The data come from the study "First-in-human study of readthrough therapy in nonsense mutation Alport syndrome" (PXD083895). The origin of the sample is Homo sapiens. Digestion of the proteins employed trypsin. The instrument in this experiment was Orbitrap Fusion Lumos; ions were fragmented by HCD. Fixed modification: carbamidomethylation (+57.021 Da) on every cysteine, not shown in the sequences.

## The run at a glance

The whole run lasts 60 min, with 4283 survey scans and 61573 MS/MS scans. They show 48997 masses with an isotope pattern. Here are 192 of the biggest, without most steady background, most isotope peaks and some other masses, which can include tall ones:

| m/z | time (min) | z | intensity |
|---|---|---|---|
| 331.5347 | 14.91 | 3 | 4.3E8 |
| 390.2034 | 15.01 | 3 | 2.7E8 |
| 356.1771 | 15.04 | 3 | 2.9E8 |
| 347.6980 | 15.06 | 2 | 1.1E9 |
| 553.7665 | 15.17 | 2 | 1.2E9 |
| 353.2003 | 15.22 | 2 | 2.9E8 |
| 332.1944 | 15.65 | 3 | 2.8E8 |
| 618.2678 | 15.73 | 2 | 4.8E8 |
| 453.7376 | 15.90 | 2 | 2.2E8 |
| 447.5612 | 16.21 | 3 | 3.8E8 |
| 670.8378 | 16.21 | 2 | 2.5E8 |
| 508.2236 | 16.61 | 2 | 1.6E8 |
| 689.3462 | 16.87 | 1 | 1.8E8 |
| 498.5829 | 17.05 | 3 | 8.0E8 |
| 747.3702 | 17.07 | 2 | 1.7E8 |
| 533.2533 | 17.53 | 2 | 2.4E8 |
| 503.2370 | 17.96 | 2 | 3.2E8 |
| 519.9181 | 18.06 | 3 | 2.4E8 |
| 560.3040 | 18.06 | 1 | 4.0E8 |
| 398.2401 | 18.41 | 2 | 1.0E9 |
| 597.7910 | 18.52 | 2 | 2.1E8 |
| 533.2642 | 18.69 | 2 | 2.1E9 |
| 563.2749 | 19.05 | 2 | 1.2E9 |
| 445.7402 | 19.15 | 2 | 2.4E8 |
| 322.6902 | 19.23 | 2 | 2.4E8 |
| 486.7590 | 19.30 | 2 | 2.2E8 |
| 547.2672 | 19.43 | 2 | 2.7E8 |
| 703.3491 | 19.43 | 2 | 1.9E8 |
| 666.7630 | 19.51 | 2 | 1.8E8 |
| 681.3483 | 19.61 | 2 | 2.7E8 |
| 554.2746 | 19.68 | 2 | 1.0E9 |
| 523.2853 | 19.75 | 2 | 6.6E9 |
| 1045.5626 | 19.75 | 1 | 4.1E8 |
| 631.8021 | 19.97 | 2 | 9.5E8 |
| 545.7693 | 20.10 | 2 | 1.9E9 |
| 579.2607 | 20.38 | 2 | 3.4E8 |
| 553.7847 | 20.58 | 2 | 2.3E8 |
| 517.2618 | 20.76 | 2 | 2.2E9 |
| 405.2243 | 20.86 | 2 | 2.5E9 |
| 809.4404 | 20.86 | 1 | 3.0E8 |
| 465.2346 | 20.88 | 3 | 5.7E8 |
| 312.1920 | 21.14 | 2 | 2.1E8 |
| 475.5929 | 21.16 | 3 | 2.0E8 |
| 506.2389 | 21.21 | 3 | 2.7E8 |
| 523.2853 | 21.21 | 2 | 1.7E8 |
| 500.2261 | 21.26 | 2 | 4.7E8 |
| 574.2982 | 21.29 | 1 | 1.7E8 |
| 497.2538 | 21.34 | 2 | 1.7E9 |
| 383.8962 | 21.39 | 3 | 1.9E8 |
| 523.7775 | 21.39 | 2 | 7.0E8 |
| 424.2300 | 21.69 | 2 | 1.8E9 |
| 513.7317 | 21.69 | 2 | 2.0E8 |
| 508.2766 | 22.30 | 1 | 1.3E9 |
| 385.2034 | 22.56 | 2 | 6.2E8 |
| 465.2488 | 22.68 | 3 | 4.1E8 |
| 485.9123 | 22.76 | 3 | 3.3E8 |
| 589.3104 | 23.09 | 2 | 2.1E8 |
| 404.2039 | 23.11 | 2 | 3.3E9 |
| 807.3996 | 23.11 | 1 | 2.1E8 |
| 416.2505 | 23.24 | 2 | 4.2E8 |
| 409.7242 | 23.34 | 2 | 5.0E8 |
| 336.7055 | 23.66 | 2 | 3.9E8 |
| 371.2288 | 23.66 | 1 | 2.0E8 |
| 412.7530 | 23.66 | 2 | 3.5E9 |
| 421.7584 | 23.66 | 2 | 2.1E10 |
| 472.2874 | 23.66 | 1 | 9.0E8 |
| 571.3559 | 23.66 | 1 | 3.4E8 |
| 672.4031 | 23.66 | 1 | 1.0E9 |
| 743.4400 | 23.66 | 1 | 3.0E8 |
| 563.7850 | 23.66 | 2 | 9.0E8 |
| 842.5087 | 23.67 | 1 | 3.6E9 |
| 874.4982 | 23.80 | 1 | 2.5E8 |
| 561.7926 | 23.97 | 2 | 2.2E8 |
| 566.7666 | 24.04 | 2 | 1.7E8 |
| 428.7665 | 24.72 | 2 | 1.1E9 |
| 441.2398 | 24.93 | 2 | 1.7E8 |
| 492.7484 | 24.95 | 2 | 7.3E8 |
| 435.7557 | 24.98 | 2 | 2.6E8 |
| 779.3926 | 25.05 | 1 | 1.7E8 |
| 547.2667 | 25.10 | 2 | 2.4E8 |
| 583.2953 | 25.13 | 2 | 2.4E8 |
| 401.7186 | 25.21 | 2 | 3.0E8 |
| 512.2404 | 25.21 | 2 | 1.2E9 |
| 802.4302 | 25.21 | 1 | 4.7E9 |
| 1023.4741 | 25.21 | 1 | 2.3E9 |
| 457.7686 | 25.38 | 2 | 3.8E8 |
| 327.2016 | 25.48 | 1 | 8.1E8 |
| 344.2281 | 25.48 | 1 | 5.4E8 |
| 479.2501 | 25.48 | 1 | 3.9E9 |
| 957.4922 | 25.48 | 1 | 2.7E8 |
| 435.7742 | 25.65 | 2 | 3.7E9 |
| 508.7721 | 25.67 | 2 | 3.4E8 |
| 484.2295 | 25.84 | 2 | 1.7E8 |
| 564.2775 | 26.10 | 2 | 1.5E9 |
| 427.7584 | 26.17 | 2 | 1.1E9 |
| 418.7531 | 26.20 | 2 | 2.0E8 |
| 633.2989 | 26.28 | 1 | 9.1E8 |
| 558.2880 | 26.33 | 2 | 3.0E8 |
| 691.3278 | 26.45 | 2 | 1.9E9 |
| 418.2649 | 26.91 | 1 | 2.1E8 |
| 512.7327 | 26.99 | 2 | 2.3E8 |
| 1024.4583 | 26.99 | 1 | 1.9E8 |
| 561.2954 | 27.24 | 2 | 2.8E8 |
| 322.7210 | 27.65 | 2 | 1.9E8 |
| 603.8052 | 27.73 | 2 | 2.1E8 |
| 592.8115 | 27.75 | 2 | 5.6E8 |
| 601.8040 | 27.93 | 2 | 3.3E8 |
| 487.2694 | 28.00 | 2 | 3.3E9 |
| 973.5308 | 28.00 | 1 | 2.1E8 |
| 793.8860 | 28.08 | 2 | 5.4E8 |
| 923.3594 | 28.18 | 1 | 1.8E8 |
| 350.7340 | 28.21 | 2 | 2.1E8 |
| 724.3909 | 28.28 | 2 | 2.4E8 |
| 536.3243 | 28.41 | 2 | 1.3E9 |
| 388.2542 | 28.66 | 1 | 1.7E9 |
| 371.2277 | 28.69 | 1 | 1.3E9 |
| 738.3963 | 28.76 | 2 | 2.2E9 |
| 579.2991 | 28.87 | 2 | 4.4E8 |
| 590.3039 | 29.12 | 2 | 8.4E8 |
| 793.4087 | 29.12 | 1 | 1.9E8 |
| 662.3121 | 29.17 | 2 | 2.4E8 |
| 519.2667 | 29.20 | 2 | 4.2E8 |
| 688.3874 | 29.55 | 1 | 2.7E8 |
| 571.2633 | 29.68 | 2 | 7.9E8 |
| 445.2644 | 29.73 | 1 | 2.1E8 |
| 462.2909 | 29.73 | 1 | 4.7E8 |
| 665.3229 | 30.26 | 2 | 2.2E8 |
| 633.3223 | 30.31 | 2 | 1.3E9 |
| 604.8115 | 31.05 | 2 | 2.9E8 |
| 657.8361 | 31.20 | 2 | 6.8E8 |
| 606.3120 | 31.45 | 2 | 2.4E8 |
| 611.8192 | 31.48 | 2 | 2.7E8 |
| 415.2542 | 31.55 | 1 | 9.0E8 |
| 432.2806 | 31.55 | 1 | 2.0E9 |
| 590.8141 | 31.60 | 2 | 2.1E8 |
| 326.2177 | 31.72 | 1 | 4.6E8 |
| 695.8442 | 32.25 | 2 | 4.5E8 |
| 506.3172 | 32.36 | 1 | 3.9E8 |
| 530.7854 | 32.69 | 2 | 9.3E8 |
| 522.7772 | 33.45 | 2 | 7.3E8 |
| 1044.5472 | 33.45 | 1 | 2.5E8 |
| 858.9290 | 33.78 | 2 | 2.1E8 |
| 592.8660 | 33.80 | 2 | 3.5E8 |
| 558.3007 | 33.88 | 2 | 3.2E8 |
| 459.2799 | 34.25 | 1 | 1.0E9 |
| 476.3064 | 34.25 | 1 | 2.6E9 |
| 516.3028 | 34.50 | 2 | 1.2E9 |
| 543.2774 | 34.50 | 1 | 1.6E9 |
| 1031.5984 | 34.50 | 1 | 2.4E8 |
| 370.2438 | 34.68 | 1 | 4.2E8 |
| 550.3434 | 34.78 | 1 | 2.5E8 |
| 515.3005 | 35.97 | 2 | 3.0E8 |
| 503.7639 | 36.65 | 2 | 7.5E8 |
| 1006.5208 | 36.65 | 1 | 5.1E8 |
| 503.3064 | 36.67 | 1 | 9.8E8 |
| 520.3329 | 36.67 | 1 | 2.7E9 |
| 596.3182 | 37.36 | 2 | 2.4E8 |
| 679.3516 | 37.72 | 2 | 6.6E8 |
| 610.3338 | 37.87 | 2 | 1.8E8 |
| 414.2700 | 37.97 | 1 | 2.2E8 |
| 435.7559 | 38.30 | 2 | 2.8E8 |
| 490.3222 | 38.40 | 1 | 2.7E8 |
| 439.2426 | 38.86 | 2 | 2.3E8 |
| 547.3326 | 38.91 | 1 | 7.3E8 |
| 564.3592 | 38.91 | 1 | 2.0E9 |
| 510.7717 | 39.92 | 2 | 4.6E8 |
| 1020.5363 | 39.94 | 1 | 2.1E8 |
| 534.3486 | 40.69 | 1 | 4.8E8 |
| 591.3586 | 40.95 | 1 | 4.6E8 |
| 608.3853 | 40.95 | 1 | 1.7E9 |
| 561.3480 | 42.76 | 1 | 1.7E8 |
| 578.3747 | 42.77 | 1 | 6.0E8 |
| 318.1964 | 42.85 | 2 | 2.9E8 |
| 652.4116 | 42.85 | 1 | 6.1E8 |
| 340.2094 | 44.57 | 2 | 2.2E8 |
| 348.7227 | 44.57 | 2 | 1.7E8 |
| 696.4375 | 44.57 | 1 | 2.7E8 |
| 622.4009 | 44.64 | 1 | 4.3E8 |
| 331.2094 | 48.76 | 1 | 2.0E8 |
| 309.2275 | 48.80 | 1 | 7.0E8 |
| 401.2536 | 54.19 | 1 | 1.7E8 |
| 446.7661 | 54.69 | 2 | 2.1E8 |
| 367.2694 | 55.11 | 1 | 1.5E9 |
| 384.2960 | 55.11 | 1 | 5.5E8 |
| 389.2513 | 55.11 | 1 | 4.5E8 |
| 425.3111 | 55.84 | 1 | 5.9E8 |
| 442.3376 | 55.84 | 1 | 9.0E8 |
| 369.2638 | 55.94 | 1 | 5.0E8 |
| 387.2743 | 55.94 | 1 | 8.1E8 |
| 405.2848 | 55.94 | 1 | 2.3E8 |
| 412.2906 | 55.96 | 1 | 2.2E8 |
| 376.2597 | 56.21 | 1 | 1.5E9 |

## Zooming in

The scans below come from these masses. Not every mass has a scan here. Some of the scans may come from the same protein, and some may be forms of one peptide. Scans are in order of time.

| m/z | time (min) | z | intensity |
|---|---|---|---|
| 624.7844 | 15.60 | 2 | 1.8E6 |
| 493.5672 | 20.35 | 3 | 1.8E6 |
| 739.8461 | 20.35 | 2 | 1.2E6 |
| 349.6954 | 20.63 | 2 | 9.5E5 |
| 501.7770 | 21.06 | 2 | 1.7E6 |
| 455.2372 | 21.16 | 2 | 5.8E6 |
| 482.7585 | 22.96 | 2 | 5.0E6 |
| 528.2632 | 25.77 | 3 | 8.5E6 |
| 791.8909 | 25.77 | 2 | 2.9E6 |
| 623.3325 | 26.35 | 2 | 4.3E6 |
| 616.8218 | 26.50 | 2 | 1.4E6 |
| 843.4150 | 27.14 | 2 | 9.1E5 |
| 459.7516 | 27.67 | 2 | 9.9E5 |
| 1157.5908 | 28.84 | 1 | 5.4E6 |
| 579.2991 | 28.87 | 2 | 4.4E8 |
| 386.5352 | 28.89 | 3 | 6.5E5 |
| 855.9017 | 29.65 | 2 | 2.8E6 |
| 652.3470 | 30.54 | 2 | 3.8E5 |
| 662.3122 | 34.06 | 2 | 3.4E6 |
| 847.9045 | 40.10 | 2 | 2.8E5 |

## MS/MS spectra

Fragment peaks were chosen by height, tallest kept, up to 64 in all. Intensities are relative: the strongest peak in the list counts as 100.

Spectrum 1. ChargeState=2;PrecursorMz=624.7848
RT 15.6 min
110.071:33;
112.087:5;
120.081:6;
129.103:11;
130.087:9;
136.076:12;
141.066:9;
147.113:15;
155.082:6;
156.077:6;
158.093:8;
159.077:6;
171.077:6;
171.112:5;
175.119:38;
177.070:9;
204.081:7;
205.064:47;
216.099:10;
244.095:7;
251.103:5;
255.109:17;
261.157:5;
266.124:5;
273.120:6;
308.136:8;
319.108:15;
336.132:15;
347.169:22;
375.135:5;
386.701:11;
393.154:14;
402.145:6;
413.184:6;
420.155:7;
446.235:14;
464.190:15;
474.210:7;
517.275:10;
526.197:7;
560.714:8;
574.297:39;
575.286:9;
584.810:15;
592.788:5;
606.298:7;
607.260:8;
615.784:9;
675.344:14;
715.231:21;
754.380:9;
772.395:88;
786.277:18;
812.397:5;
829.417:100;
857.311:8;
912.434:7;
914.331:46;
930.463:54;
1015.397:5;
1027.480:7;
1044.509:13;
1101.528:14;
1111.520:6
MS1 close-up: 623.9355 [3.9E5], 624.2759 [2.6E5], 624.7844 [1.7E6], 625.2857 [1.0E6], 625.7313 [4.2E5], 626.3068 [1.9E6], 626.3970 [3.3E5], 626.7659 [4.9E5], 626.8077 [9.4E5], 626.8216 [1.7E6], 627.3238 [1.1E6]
Sequence: M[Oxidation]GNTGPTGAVGDR, secure, 99%
Protein: Collagen alpha-2(IV) chain (COL4A2, P08572)
Assigned peaks: y1 175.12; y3 347.17; y4 446.24; y5 517.28; y6 574.30; y7 675.34; y8 772.40; y8^2 386.70; y9 829.42; y10 930.46; y11 1044.51; y12 1101.53; b2 205.06; b3 319.11; b4 420.16; y1-NH3 158.09; y2-NH3 273.12; y8-H2O 754.38; y9-NH3 812.40; y11-NH3 1027.48; b2-CH4SO 141.07; b3-CH4SO 255.11; b4-H2O 402.15; a2 177.07; parent-CH4SO^2 592.79; parent-H2O^2 615.78; int GP 155.08; int TG 159.08; int AV 171.11; int NT 216.10; Imm-R-NH3 112.09

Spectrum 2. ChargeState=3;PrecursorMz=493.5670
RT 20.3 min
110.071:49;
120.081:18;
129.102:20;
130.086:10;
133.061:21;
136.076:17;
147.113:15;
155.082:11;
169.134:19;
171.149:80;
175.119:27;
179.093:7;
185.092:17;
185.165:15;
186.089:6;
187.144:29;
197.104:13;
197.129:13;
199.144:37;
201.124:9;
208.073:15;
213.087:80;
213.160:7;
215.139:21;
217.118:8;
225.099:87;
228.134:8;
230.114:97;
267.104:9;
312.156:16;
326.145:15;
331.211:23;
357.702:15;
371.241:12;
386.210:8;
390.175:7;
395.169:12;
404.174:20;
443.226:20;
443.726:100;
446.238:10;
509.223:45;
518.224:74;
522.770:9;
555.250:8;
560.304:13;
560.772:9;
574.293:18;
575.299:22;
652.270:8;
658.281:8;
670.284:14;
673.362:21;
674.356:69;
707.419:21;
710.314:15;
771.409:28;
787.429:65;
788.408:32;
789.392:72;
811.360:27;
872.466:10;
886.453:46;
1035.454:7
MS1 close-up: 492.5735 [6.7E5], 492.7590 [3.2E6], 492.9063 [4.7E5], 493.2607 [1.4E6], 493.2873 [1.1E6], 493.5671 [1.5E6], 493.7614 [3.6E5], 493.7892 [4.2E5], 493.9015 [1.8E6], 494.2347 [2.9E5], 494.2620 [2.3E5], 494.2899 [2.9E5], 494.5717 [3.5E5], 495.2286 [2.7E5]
Sequence: SHTSEGAHLDITPN, secure, 99%
Protein: Protein NDRG1 (NDRG1, Q92597)
Assigned peaks: y1 133.06; y2 230.11; b2 225.10; b3 326.15; b7 670.28; b8^2 404.17; b10 1035.45; b10^2 518.22; y2-NH3 213.09; b4-H2O 395.17; b7-H2O 652.27; b10-H2O^2 509.22; a2 197.10; Imm-H 110.07

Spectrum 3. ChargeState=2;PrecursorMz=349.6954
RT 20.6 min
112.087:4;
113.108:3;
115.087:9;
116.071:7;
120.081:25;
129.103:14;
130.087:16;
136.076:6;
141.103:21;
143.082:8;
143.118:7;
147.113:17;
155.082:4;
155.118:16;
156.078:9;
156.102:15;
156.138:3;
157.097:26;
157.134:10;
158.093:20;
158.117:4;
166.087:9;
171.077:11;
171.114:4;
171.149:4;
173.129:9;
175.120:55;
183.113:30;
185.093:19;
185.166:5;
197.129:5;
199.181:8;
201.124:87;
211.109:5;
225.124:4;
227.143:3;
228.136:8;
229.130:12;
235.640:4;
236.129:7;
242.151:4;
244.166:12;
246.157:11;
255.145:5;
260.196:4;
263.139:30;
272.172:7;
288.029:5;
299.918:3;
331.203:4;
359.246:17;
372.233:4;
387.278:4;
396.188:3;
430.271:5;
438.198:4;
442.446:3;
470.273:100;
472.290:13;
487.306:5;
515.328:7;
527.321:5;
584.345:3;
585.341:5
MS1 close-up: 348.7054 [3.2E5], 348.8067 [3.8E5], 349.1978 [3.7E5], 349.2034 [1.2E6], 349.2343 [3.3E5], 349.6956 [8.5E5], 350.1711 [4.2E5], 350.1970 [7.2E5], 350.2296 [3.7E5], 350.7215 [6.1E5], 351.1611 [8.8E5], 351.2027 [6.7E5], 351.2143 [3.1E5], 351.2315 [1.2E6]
Sequence: NGPVSPK, probable, 90%
Protein: Isoform 3 of MAP7 domain-containing protein 1 (MAP7D1, Q3KQU3-3)
Assigned peaks: y1 147.11; y2 244.17; y3 331.20; y4 430.27; y5 527.32; y6 584.35; y1-H2O 129.10; y1-NH3 130.09; y2-NH3 227.14; b5-NH3 438.20

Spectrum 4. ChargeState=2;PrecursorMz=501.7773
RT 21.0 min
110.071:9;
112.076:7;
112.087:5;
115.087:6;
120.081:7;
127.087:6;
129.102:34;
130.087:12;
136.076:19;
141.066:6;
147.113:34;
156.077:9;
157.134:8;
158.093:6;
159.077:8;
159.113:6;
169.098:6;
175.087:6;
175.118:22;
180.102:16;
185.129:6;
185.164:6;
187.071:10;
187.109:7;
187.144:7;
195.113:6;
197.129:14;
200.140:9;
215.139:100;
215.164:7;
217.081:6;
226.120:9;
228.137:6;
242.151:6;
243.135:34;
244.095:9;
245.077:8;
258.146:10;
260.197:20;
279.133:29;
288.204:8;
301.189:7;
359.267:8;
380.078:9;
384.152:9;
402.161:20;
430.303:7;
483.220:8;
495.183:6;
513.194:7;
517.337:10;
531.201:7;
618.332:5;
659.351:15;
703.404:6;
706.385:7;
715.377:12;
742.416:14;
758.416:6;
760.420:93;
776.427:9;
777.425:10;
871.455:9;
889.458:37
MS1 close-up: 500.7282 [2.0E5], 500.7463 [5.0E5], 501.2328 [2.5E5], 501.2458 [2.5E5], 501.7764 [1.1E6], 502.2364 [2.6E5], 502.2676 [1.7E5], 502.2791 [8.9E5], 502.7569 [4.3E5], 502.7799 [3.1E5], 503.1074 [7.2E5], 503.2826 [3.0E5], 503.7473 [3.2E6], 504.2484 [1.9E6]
Sequence: LEGGESAVLK, secure, 99%
Protein: Integrin alpha-8 (ITGA8, P53708)
Assigned peaks: y1 147.11; y2 260.20; y3 359.27; y4 430.30; y5 517.34; y7 703.40; y8 760.42; y9 889.46; b2 243.14; y1-H2O 129.10; y1-NH3 130.09; y8-H2O 742.42; y9-H2O 871.46; a2 215.14; int SA-H2O 141.07; int SA 159.08; int EG 187.07; int ES 217.08; int EGG 244.10; int SAV 258.15

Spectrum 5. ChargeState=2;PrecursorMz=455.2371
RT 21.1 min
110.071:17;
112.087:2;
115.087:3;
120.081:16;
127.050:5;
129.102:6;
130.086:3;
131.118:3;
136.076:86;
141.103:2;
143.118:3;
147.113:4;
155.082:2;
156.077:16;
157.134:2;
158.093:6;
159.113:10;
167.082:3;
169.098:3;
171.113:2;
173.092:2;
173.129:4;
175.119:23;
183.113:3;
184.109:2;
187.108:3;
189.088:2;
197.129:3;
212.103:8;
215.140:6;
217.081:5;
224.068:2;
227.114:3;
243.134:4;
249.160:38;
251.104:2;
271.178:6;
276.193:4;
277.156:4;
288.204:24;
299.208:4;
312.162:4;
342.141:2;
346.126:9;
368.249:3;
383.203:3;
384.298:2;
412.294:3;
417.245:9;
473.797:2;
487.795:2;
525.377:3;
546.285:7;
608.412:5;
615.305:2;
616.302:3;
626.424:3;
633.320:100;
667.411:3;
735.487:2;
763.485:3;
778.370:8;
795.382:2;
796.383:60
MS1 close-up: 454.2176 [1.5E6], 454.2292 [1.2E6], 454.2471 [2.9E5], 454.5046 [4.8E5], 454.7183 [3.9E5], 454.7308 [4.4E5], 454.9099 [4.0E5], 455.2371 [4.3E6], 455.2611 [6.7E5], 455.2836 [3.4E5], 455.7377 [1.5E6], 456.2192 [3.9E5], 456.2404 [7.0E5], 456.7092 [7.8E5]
Sequence: IYSEELR, secure, 99%
Protein: Prelamin-A/C (LMNA, P02545)
Assigned peaks: y1 175.12; y2 288.20; y3 417.25; y4 546.29; y5 633.32; y6 796.38; b2 277.16; y1-NH3 158.09; y2-NH3 271.18; y5-H2O 615.31; y6-H2O 778.37; a2 249.16; int SE-CO 189.09; int EL-CO 215.14; int SE 217.08; int EL 243.13; int YS 251.10; int SEE 346.13; Imm-R-NH3 112.09; Imm-Y 136.08

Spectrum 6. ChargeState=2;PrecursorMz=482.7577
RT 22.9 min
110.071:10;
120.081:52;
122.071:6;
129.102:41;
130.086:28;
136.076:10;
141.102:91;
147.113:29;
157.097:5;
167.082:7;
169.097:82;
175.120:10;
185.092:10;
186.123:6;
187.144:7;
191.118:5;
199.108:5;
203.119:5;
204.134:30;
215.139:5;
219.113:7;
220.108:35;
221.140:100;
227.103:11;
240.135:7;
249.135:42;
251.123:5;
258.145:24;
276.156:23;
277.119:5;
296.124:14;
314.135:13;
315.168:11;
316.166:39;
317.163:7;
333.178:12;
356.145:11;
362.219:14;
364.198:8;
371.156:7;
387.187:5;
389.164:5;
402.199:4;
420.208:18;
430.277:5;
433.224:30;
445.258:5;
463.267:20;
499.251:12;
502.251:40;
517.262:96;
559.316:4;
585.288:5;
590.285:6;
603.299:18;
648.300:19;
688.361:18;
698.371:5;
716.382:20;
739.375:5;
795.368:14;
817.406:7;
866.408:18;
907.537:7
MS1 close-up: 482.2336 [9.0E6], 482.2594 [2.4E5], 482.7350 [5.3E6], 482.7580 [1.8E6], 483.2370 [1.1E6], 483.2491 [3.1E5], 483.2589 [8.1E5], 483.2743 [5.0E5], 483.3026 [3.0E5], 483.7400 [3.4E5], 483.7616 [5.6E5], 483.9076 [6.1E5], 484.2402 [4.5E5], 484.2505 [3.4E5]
Sequence: KEGNELFK, uncertain, 45%; other, uncertain, 55%
Protein: Protein unc-45 homolog A (UNC45A, Q9H3U1), if the peptide is right
Assigned peaks: y1 147.11; b2 258.15; b3 315.17; y1-H2O 129.10; y1-NH3 130.09; y5-NH3^2 317.16; b2-H2O 240.14; Imm-F 120.08

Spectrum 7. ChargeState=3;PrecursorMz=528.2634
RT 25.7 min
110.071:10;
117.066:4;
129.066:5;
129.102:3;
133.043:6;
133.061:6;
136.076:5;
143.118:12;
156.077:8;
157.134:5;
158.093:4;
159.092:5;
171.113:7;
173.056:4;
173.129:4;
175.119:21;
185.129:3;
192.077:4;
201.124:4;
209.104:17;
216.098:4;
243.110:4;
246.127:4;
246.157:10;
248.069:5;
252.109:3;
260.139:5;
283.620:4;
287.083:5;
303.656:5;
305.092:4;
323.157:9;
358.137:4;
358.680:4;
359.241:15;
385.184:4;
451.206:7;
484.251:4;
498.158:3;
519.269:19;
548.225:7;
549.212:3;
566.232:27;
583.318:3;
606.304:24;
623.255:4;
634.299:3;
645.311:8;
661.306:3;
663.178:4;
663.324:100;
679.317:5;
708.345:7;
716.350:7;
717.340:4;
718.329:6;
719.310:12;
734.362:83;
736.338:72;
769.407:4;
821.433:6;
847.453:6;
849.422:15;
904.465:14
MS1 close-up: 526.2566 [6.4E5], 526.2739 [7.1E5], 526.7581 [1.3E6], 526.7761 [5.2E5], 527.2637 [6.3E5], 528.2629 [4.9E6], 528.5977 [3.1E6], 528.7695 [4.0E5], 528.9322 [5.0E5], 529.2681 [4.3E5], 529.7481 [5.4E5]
Sequence: AHNQDLGLAGSCLAR, secure, 99%
Protein: Collagen alpha-2(IV) chain (COL4A2, P08572)
Assigned peaks: y1 175.12; y2 246.16; y3 359.24; y4 519.27; y4^2 260.14; y5 606.30; y5^2 303.66; y6 663.32; y7 734.36; y8 847.45; y9 904.47; b2 209.10; b4 451.21; b5 566.23; b5^2 283.62; b6 679.32; b7 736.34; b8 849.42; y1-NH3 158.09; y6-H2O 645.31; y7-H2O 716.35; y7-NH3 717.34; y7-H2O^2 358.68; b5-H2O 548.23; b5-NH3 549.21; b6-H2O 661.31; b7-H2O 718.33; b7-NH3 719.31; a7 708.35; a8 821.43; int AG 129.07; int LG-CO 143.12; int LA-CO 157.13; int LG 171.11; int LA 185.13; int AGS 216.10; int NQ 243.11; int SC 248.07; int HN 252.11; int GSC-H2O 287.08; int GSC 305.09; int NQD 358.14; Imm-H 110.07; Imm-C(cam) 133.04

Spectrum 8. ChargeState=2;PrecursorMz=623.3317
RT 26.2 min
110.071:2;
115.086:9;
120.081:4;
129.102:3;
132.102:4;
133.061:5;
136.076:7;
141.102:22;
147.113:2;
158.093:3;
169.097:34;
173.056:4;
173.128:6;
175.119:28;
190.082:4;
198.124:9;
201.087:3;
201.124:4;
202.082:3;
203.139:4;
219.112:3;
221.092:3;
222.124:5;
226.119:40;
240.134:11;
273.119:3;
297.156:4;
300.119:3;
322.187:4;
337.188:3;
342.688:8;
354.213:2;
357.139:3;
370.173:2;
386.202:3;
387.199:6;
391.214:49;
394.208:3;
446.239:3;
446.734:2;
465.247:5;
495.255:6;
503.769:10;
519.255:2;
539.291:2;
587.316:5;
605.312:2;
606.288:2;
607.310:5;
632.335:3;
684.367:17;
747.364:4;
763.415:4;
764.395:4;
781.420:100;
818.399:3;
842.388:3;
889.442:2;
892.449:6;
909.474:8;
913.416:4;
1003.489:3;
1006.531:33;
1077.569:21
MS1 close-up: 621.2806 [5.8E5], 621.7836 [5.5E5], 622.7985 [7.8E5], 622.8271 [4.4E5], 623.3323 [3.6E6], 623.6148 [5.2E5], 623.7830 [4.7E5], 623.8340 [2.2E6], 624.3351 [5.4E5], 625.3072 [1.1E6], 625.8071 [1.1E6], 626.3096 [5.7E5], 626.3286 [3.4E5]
Sequence: APAPQPPSLPDR, secure, 99%
Protein: Isoform 2 of Synaptopodin (SYNPO, Q8N3V7-2) (or a close relative)
Assigned peaks: y1 175.12; y3 387.20; y5 587.32; y6 684.37; y6^2 342.69; y7 781.42; y7^2 391.21; y8 909.47; y9 1006.53; y9^2 503.77; y10 1077.57; y10^2 539.29; b2 169.10; b3 240.13; b4 337.19; b5 465.25; y1-NH3 158.09; y2-NH3 273.12; y3-NH3 370.17; y7-H2O 763.42; y7-NH3 764.40; y8-NH3 892.45; y8-H2O^2 446.24; y8-NH3^2 446.73; y9-NH3^2 495.26; b3-H2O 222.12; a2 141.10; int SL-CO 173.13; int PQ-CO 198.12; int SL 201.12; int PQ 226.12; int APQ 297.16; int PAPQ 394.21; int PPSLPD 607.31

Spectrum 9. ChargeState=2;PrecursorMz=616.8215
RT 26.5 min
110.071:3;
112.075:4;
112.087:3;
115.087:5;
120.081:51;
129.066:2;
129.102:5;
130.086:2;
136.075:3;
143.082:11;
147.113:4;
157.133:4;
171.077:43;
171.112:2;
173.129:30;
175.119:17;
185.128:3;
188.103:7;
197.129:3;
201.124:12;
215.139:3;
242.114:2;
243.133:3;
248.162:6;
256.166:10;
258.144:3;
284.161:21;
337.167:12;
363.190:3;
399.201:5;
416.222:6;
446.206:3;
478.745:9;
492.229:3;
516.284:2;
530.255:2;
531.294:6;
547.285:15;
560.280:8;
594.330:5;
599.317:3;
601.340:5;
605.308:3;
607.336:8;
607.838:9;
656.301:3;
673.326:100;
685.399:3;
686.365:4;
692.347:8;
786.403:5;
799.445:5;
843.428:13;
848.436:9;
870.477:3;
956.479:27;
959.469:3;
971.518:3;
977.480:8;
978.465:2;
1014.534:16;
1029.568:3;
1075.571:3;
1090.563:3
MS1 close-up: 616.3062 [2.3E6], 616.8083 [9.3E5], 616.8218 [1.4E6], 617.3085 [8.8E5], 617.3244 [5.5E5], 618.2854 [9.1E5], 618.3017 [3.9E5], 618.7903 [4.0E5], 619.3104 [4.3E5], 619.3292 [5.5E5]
Sequence: AALEK[Formyl]SLEDTK, uncertain, 40%; other, uncertain, 60%
Protein: Keratin, type I cytoskeletal 9 (KRT9, P35527) (or a close relative), a common contaminant, if the peptide is right
Assigned peaks: y1 147.11; y2 248.16; y3 363.19; y4 492.23; y5 605.31; y6 692.35; y7 848.44; y8 977.48; y9 1090.56; b2 143.08; b3 256.17; y1-H2O 129.10; y1-NH3 130.09; y8-H2O 959.47; a2 115.09

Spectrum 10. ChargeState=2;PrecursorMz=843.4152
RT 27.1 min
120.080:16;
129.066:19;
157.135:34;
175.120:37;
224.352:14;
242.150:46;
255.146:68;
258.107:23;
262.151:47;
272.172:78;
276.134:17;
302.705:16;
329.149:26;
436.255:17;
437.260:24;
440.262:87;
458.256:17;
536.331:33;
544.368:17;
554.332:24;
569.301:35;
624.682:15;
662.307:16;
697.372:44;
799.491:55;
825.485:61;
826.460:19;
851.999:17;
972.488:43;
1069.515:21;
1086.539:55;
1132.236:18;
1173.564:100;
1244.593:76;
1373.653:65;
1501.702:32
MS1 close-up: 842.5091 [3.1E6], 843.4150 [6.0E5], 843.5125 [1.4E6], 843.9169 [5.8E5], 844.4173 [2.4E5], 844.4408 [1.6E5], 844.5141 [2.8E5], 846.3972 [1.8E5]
Sequence: ALGAEASNFQQEPAPR, secure, 99%
Protein: Isoform 2 of Synaptopodin (SYNPO, Q8N3V7-2) (or a close relative)
Assigned peaks: y1 175.12; y2 272.17; y4 440.26; y5 569.30; y6 697.37; y8 972.49; y9 1086.54; y10 1173.56; y11 1244.59; y12 1373.65; y14 1501.70; b3 242.15; y2-NH3 255.15; y9-NH3 1069.52; a2 157.14; int GA 129.07; int QE 258.11; int FQ 276.13; Imm-F 120.08

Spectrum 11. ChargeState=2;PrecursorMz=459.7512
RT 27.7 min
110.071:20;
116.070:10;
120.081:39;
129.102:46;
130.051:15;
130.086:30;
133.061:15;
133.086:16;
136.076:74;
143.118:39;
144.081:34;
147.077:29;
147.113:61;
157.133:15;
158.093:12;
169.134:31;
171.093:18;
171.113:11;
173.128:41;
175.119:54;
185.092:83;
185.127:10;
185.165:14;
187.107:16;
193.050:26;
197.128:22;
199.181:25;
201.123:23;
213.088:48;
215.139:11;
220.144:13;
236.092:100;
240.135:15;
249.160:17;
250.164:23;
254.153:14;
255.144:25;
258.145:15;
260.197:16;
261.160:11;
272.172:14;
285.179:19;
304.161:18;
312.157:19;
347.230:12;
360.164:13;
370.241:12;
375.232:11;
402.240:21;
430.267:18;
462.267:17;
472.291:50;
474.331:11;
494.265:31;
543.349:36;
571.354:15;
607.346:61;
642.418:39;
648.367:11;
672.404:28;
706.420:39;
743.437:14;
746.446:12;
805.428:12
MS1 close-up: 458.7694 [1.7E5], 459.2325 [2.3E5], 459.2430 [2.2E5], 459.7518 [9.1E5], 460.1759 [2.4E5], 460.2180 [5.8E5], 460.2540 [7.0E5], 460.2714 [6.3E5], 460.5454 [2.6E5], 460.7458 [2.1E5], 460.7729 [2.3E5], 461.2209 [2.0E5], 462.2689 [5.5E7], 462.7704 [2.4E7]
Sequence: DPVLM[Oxidation]SLK, secure, 99%
Protein: Coronin-2B (CORO2B, Q9UQ03)
Assigned peaks: y1 147.11; y2 260.20; y3 347.23; y4 494.27; y5 607.35; y6 706.42; y7^2 402.24; b2 213.09; b3 312.16; y1-H2O 129.10; y1-NH3 130.09; y4-CH4SO 430.27; y5-CH4SO 543.35; y6-CH4SO 642.42; y7-CH4SO^2 370.24; a2 185.09

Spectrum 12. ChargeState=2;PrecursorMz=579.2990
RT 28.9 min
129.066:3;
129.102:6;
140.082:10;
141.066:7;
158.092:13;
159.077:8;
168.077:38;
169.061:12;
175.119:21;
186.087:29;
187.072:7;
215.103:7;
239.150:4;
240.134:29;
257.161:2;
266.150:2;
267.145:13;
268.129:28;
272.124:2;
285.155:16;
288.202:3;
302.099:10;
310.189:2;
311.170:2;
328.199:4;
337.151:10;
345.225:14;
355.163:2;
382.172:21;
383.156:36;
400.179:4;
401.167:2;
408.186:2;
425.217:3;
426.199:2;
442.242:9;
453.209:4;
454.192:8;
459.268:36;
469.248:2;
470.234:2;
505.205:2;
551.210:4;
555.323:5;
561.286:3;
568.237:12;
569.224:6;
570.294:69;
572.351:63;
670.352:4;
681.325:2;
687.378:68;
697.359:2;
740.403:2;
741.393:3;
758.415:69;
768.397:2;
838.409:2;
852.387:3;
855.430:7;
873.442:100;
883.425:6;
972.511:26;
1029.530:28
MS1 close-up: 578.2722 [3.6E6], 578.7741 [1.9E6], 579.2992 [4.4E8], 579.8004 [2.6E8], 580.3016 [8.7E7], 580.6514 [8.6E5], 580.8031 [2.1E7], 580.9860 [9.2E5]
Sequence: QGVDADINGLR, secure, 99%
Protein: Keratin, type I cytoskeletal 9 (KRT9, P35527) (or a close relative), a common contaminant
Assigned peaks: y1 175.12; y2 288.20; y3 345.23; y4 459.27; y5 572.35; y6 687.38; y7 758.42; y8 873.44; y9 972.51; y10 1029.53; b2 186.09; b3 285.16; b4 400.18; y3-NH3 328.20; y4-NH3 442.24; y5-NH3 555.32; y6-NH3 670.35; y7-H2O 740.40; y7-NH3 741.39; y8-H2O 855.43; b2-H2O 168.08; b2-NH3 169.06; b3-H2O 267.15; b3-NH3 268.13; b4-H2O 382.17; b4-NH3 383.16; b5-H2O 453.21; b5-NH3 454.19; b6-H2O 568.24; b6-NH3 569.22; b7-H2O 681.33; b9-H2O 852.39; a2 158.09; a3 257.16; parent-H2O^2 570.29; int DA-CO 159.08; int DA 187.07; int VD 215.10; int GVD 272.12; int DAD 302.10; int VDAD 401.17

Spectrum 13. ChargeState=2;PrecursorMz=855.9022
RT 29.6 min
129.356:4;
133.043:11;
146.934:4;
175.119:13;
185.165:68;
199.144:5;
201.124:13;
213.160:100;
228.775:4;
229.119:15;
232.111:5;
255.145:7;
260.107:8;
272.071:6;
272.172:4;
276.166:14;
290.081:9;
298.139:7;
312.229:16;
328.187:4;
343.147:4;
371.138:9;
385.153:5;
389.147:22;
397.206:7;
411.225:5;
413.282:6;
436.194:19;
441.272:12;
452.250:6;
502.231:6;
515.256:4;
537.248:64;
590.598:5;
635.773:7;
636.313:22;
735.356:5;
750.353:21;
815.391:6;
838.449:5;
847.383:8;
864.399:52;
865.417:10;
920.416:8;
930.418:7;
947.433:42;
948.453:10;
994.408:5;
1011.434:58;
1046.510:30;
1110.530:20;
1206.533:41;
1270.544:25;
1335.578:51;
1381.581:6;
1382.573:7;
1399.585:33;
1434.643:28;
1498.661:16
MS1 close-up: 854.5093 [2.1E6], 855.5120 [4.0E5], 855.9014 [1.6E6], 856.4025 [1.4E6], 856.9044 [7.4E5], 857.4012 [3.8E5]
Sequence: LVVECVM[Oxidation]NNVTCTR, secure, 99%
Protein: Fatty acid-binding protein 5 (FABP5, Q01469)
Assigned peaks: y1 175.12; y2 276.17; y3 436.19; y4 537.25; y5 636.31; y6 750.35; y7 864.40; y8 1011.43; y10 1270.54; y10^2 635.77; y11 1399.59; y12 1498.66; b2 213.16; b3 312.23; b4 441.27; y8-CH4SO 947.43; y8-NH3 994.41; y9-CH4SO 1046.51; y10-CH4SO 1206.53; y11-CH4SO 1335.58; y11-H2O 1381.58; y11-NH3 1382.57; y12-CH4SO 1434.64; a2 185.17; parent-NH3^2 847.38; int VV 199.14; int VT 201.12; int VE 229.12; int CV-CO 232.11; int CV 260.11; int EC-H2O 272.07; int EC 290.08; int VVE 328.19; int VEC-H2O 371.14; int VEC 389.15; Imm-C(cam) 133.04

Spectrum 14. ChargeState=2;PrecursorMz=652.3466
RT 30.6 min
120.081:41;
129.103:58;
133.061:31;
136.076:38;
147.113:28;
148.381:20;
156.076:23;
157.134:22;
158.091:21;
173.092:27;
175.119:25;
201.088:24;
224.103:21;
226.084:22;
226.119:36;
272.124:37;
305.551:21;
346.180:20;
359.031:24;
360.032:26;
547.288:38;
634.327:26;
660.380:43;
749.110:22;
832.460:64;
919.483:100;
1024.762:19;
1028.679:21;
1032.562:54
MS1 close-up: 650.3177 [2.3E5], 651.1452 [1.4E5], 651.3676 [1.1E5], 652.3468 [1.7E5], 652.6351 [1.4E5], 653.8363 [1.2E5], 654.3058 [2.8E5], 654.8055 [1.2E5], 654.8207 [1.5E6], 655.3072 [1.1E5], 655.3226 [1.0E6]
Sequence: EAALSTALSEK[Formyl]R, favoured, 75%; EAALSTALS[Formyl]EKR, outside chance, 15%
Same sequence; the site is what is uncertain.
Protein: Prelamin-A/C (LMNA, P02545)
Assigned peaks for the leading candidate: y1 175.12; y4 547.29; y5 660.38; y7 832.46; y8 919.48; y9 1032.56; b2 201.09; b3 272.12; y1-NH3 158.09; a2 173.09

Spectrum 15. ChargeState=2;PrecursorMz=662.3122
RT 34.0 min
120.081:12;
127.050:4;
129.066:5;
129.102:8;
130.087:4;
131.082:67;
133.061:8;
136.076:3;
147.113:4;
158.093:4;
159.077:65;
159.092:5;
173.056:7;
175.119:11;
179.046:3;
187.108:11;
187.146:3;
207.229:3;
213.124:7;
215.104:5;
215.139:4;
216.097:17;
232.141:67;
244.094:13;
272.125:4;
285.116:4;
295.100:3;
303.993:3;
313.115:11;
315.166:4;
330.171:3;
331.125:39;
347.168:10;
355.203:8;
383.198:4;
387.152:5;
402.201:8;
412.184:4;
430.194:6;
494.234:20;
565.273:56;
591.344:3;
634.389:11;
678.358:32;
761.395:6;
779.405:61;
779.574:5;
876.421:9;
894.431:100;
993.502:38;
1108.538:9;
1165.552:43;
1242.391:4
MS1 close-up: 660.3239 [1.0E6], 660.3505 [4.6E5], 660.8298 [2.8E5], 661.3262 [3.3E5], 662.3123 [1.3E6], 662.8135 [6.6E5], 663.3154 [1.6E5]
Sequence: SAGDVDTLAFDGR, secure, 99%
Protein: Agrin (AGRN, O00468)
Assigned peaks: y1 175.12; y2 232.14; y3 347.17; y4 494.23; y5 565.27; y6 678.36; y7 779.41; y8 894.43; y9 993.50; y10 1108.54; y11 1165.55; b2 159.08; b3 216.10; b4 331.13; b5 430.19; y1-NH3 158.09; y7-H2O 761.40; y8-H2O 876.42; b4-H2O 313.12; b5-H2O 412.18; a2 131.08; a5 402.20; int AG 129.07; int GD 173.06; int DV-CO 187.11; int TL-CO 187.15; int DV 215.10; int TL 215.14; int AGD 244.09; int GDV 272.13; int GDVD 387.15; Imm-F 120.08

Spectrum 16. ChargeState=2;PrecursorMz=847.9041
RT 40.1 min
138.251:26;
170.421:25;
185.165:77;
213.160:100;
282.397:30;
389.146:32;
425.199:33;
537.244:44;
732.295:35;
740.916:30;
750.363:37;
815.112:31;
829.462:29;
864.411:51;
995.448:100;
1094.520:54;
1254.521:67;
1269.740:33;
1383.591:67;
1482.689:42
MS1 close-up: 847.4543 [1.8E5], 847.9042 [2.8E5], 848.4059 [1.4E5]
Relative to scan 13, the neutral mass is about 16.00 Da lighter. The peaks in common include that scan's b2, y4, y6 and y7. Moved by the same mass: scan 13's y8 to 995.45, y10 to 1254.52, y11 to 1383.59, y12 to 1482.69.
Sequence: LVVECVMNNVTCTR, secure, 99%
Protein: Fatty acid-binding protein 5 (FABP5, Q01469)
Assigned peaks: y4 537.24; y6 750.36; y7 864.41; y8 995.45; y9 1094.52; y10 1254.52; y11 1383.59; y12 1482.69; b2 213.16; a2 185.17

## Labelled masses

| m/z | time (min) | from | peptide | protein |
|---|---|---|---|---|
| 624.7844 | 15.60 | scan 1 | M[Oxidation]GNTGPTGAVGDR | COL4A2 |
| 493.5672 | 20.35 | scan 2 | SHTSEGAHLDITPN | NDRG1 |
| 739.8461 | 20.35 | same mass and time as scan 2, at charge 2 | SHTSEGAHLDITPN | NDRG1 |
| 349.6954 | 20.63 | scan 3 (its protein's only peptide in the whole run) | NGPVSPK | MAP7D1 (rests on one peptide) |
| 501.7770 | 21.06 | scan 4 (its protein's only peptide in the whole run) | LEGGESAVLK | ITGA8 (rests on one peptide) |
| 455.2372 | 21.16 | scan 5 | IYSEELR | LMNA |
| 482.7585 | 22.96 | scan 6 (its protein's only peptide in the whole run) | KEGNELFK (only a guess) | UNC45A, if the peptide is right (rests on one peptide) |
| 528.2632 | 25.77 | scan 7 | AHNQDLGLAGSCLAR | COL4A2 |
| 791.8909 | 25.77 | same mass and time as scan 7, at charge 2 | AHNQDLGLAGSCLAR | COL4A2 |
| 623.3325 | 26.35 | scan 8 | APAPQPPSLPDR | SYNPO (or a close relative) |
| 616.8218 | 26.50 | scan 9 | AALEK[Formyl]SLEDTK (only a guess) | KRT9 (or a close relative), a contaminant, if the peptide is right |
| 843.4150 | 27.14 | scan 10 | ALGAEASNFQQEPAPR | SYNPO (or a close relative) |
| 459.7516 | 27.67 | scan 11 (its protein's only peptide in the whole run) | DPVLM[Oxidation]SLK | CORO2B (rests on one peptide) |
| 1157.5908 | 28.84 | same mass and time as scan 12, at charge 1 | QGVDADINGLR | KRT9 (or a close relative), a contaminant |
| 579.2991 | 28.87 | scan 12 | QGVDADINGLR | KRT9 (or a close relative), a contaminant |
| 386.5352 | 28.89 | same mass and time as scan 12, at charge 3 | QGVDADINGLR | KRT9 (or a close relative), a contaminant |
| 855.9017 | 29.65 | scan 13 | LVVECVM[Oxidation]NNVTCTR | FABP5 |
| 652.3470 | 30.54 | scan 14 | EAALSTALSEK[Formyl]R (site uncertain) | LMNA |
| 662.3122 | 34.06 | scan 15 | SAGDVDTLAFDGR | AGRN |
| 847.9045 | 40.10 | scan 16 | LVVECVMNNVTCTR | FABP5 |

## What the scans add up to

- Scans 1 and 7: 2 peptides of Collagen alpha-2(IV) chain (COL4A2, P08572). These scans cover residues 1355-1367 and 1526-1540 of its 1712 residues.
- Scans 5 and 14: 2 peptides of Prelamin-A/C (LMNA, P02545). These scans cover residues 145-156 and 210-216 of its 664 residues.
- Scans 8 and 10: 2 peptides of Isoform 2 of Synaptopodin (SYNPO, Q8N3V7-2). These scans cover residues 269-280 and 422-437 of its 903 residues. Each could also come from a close relative.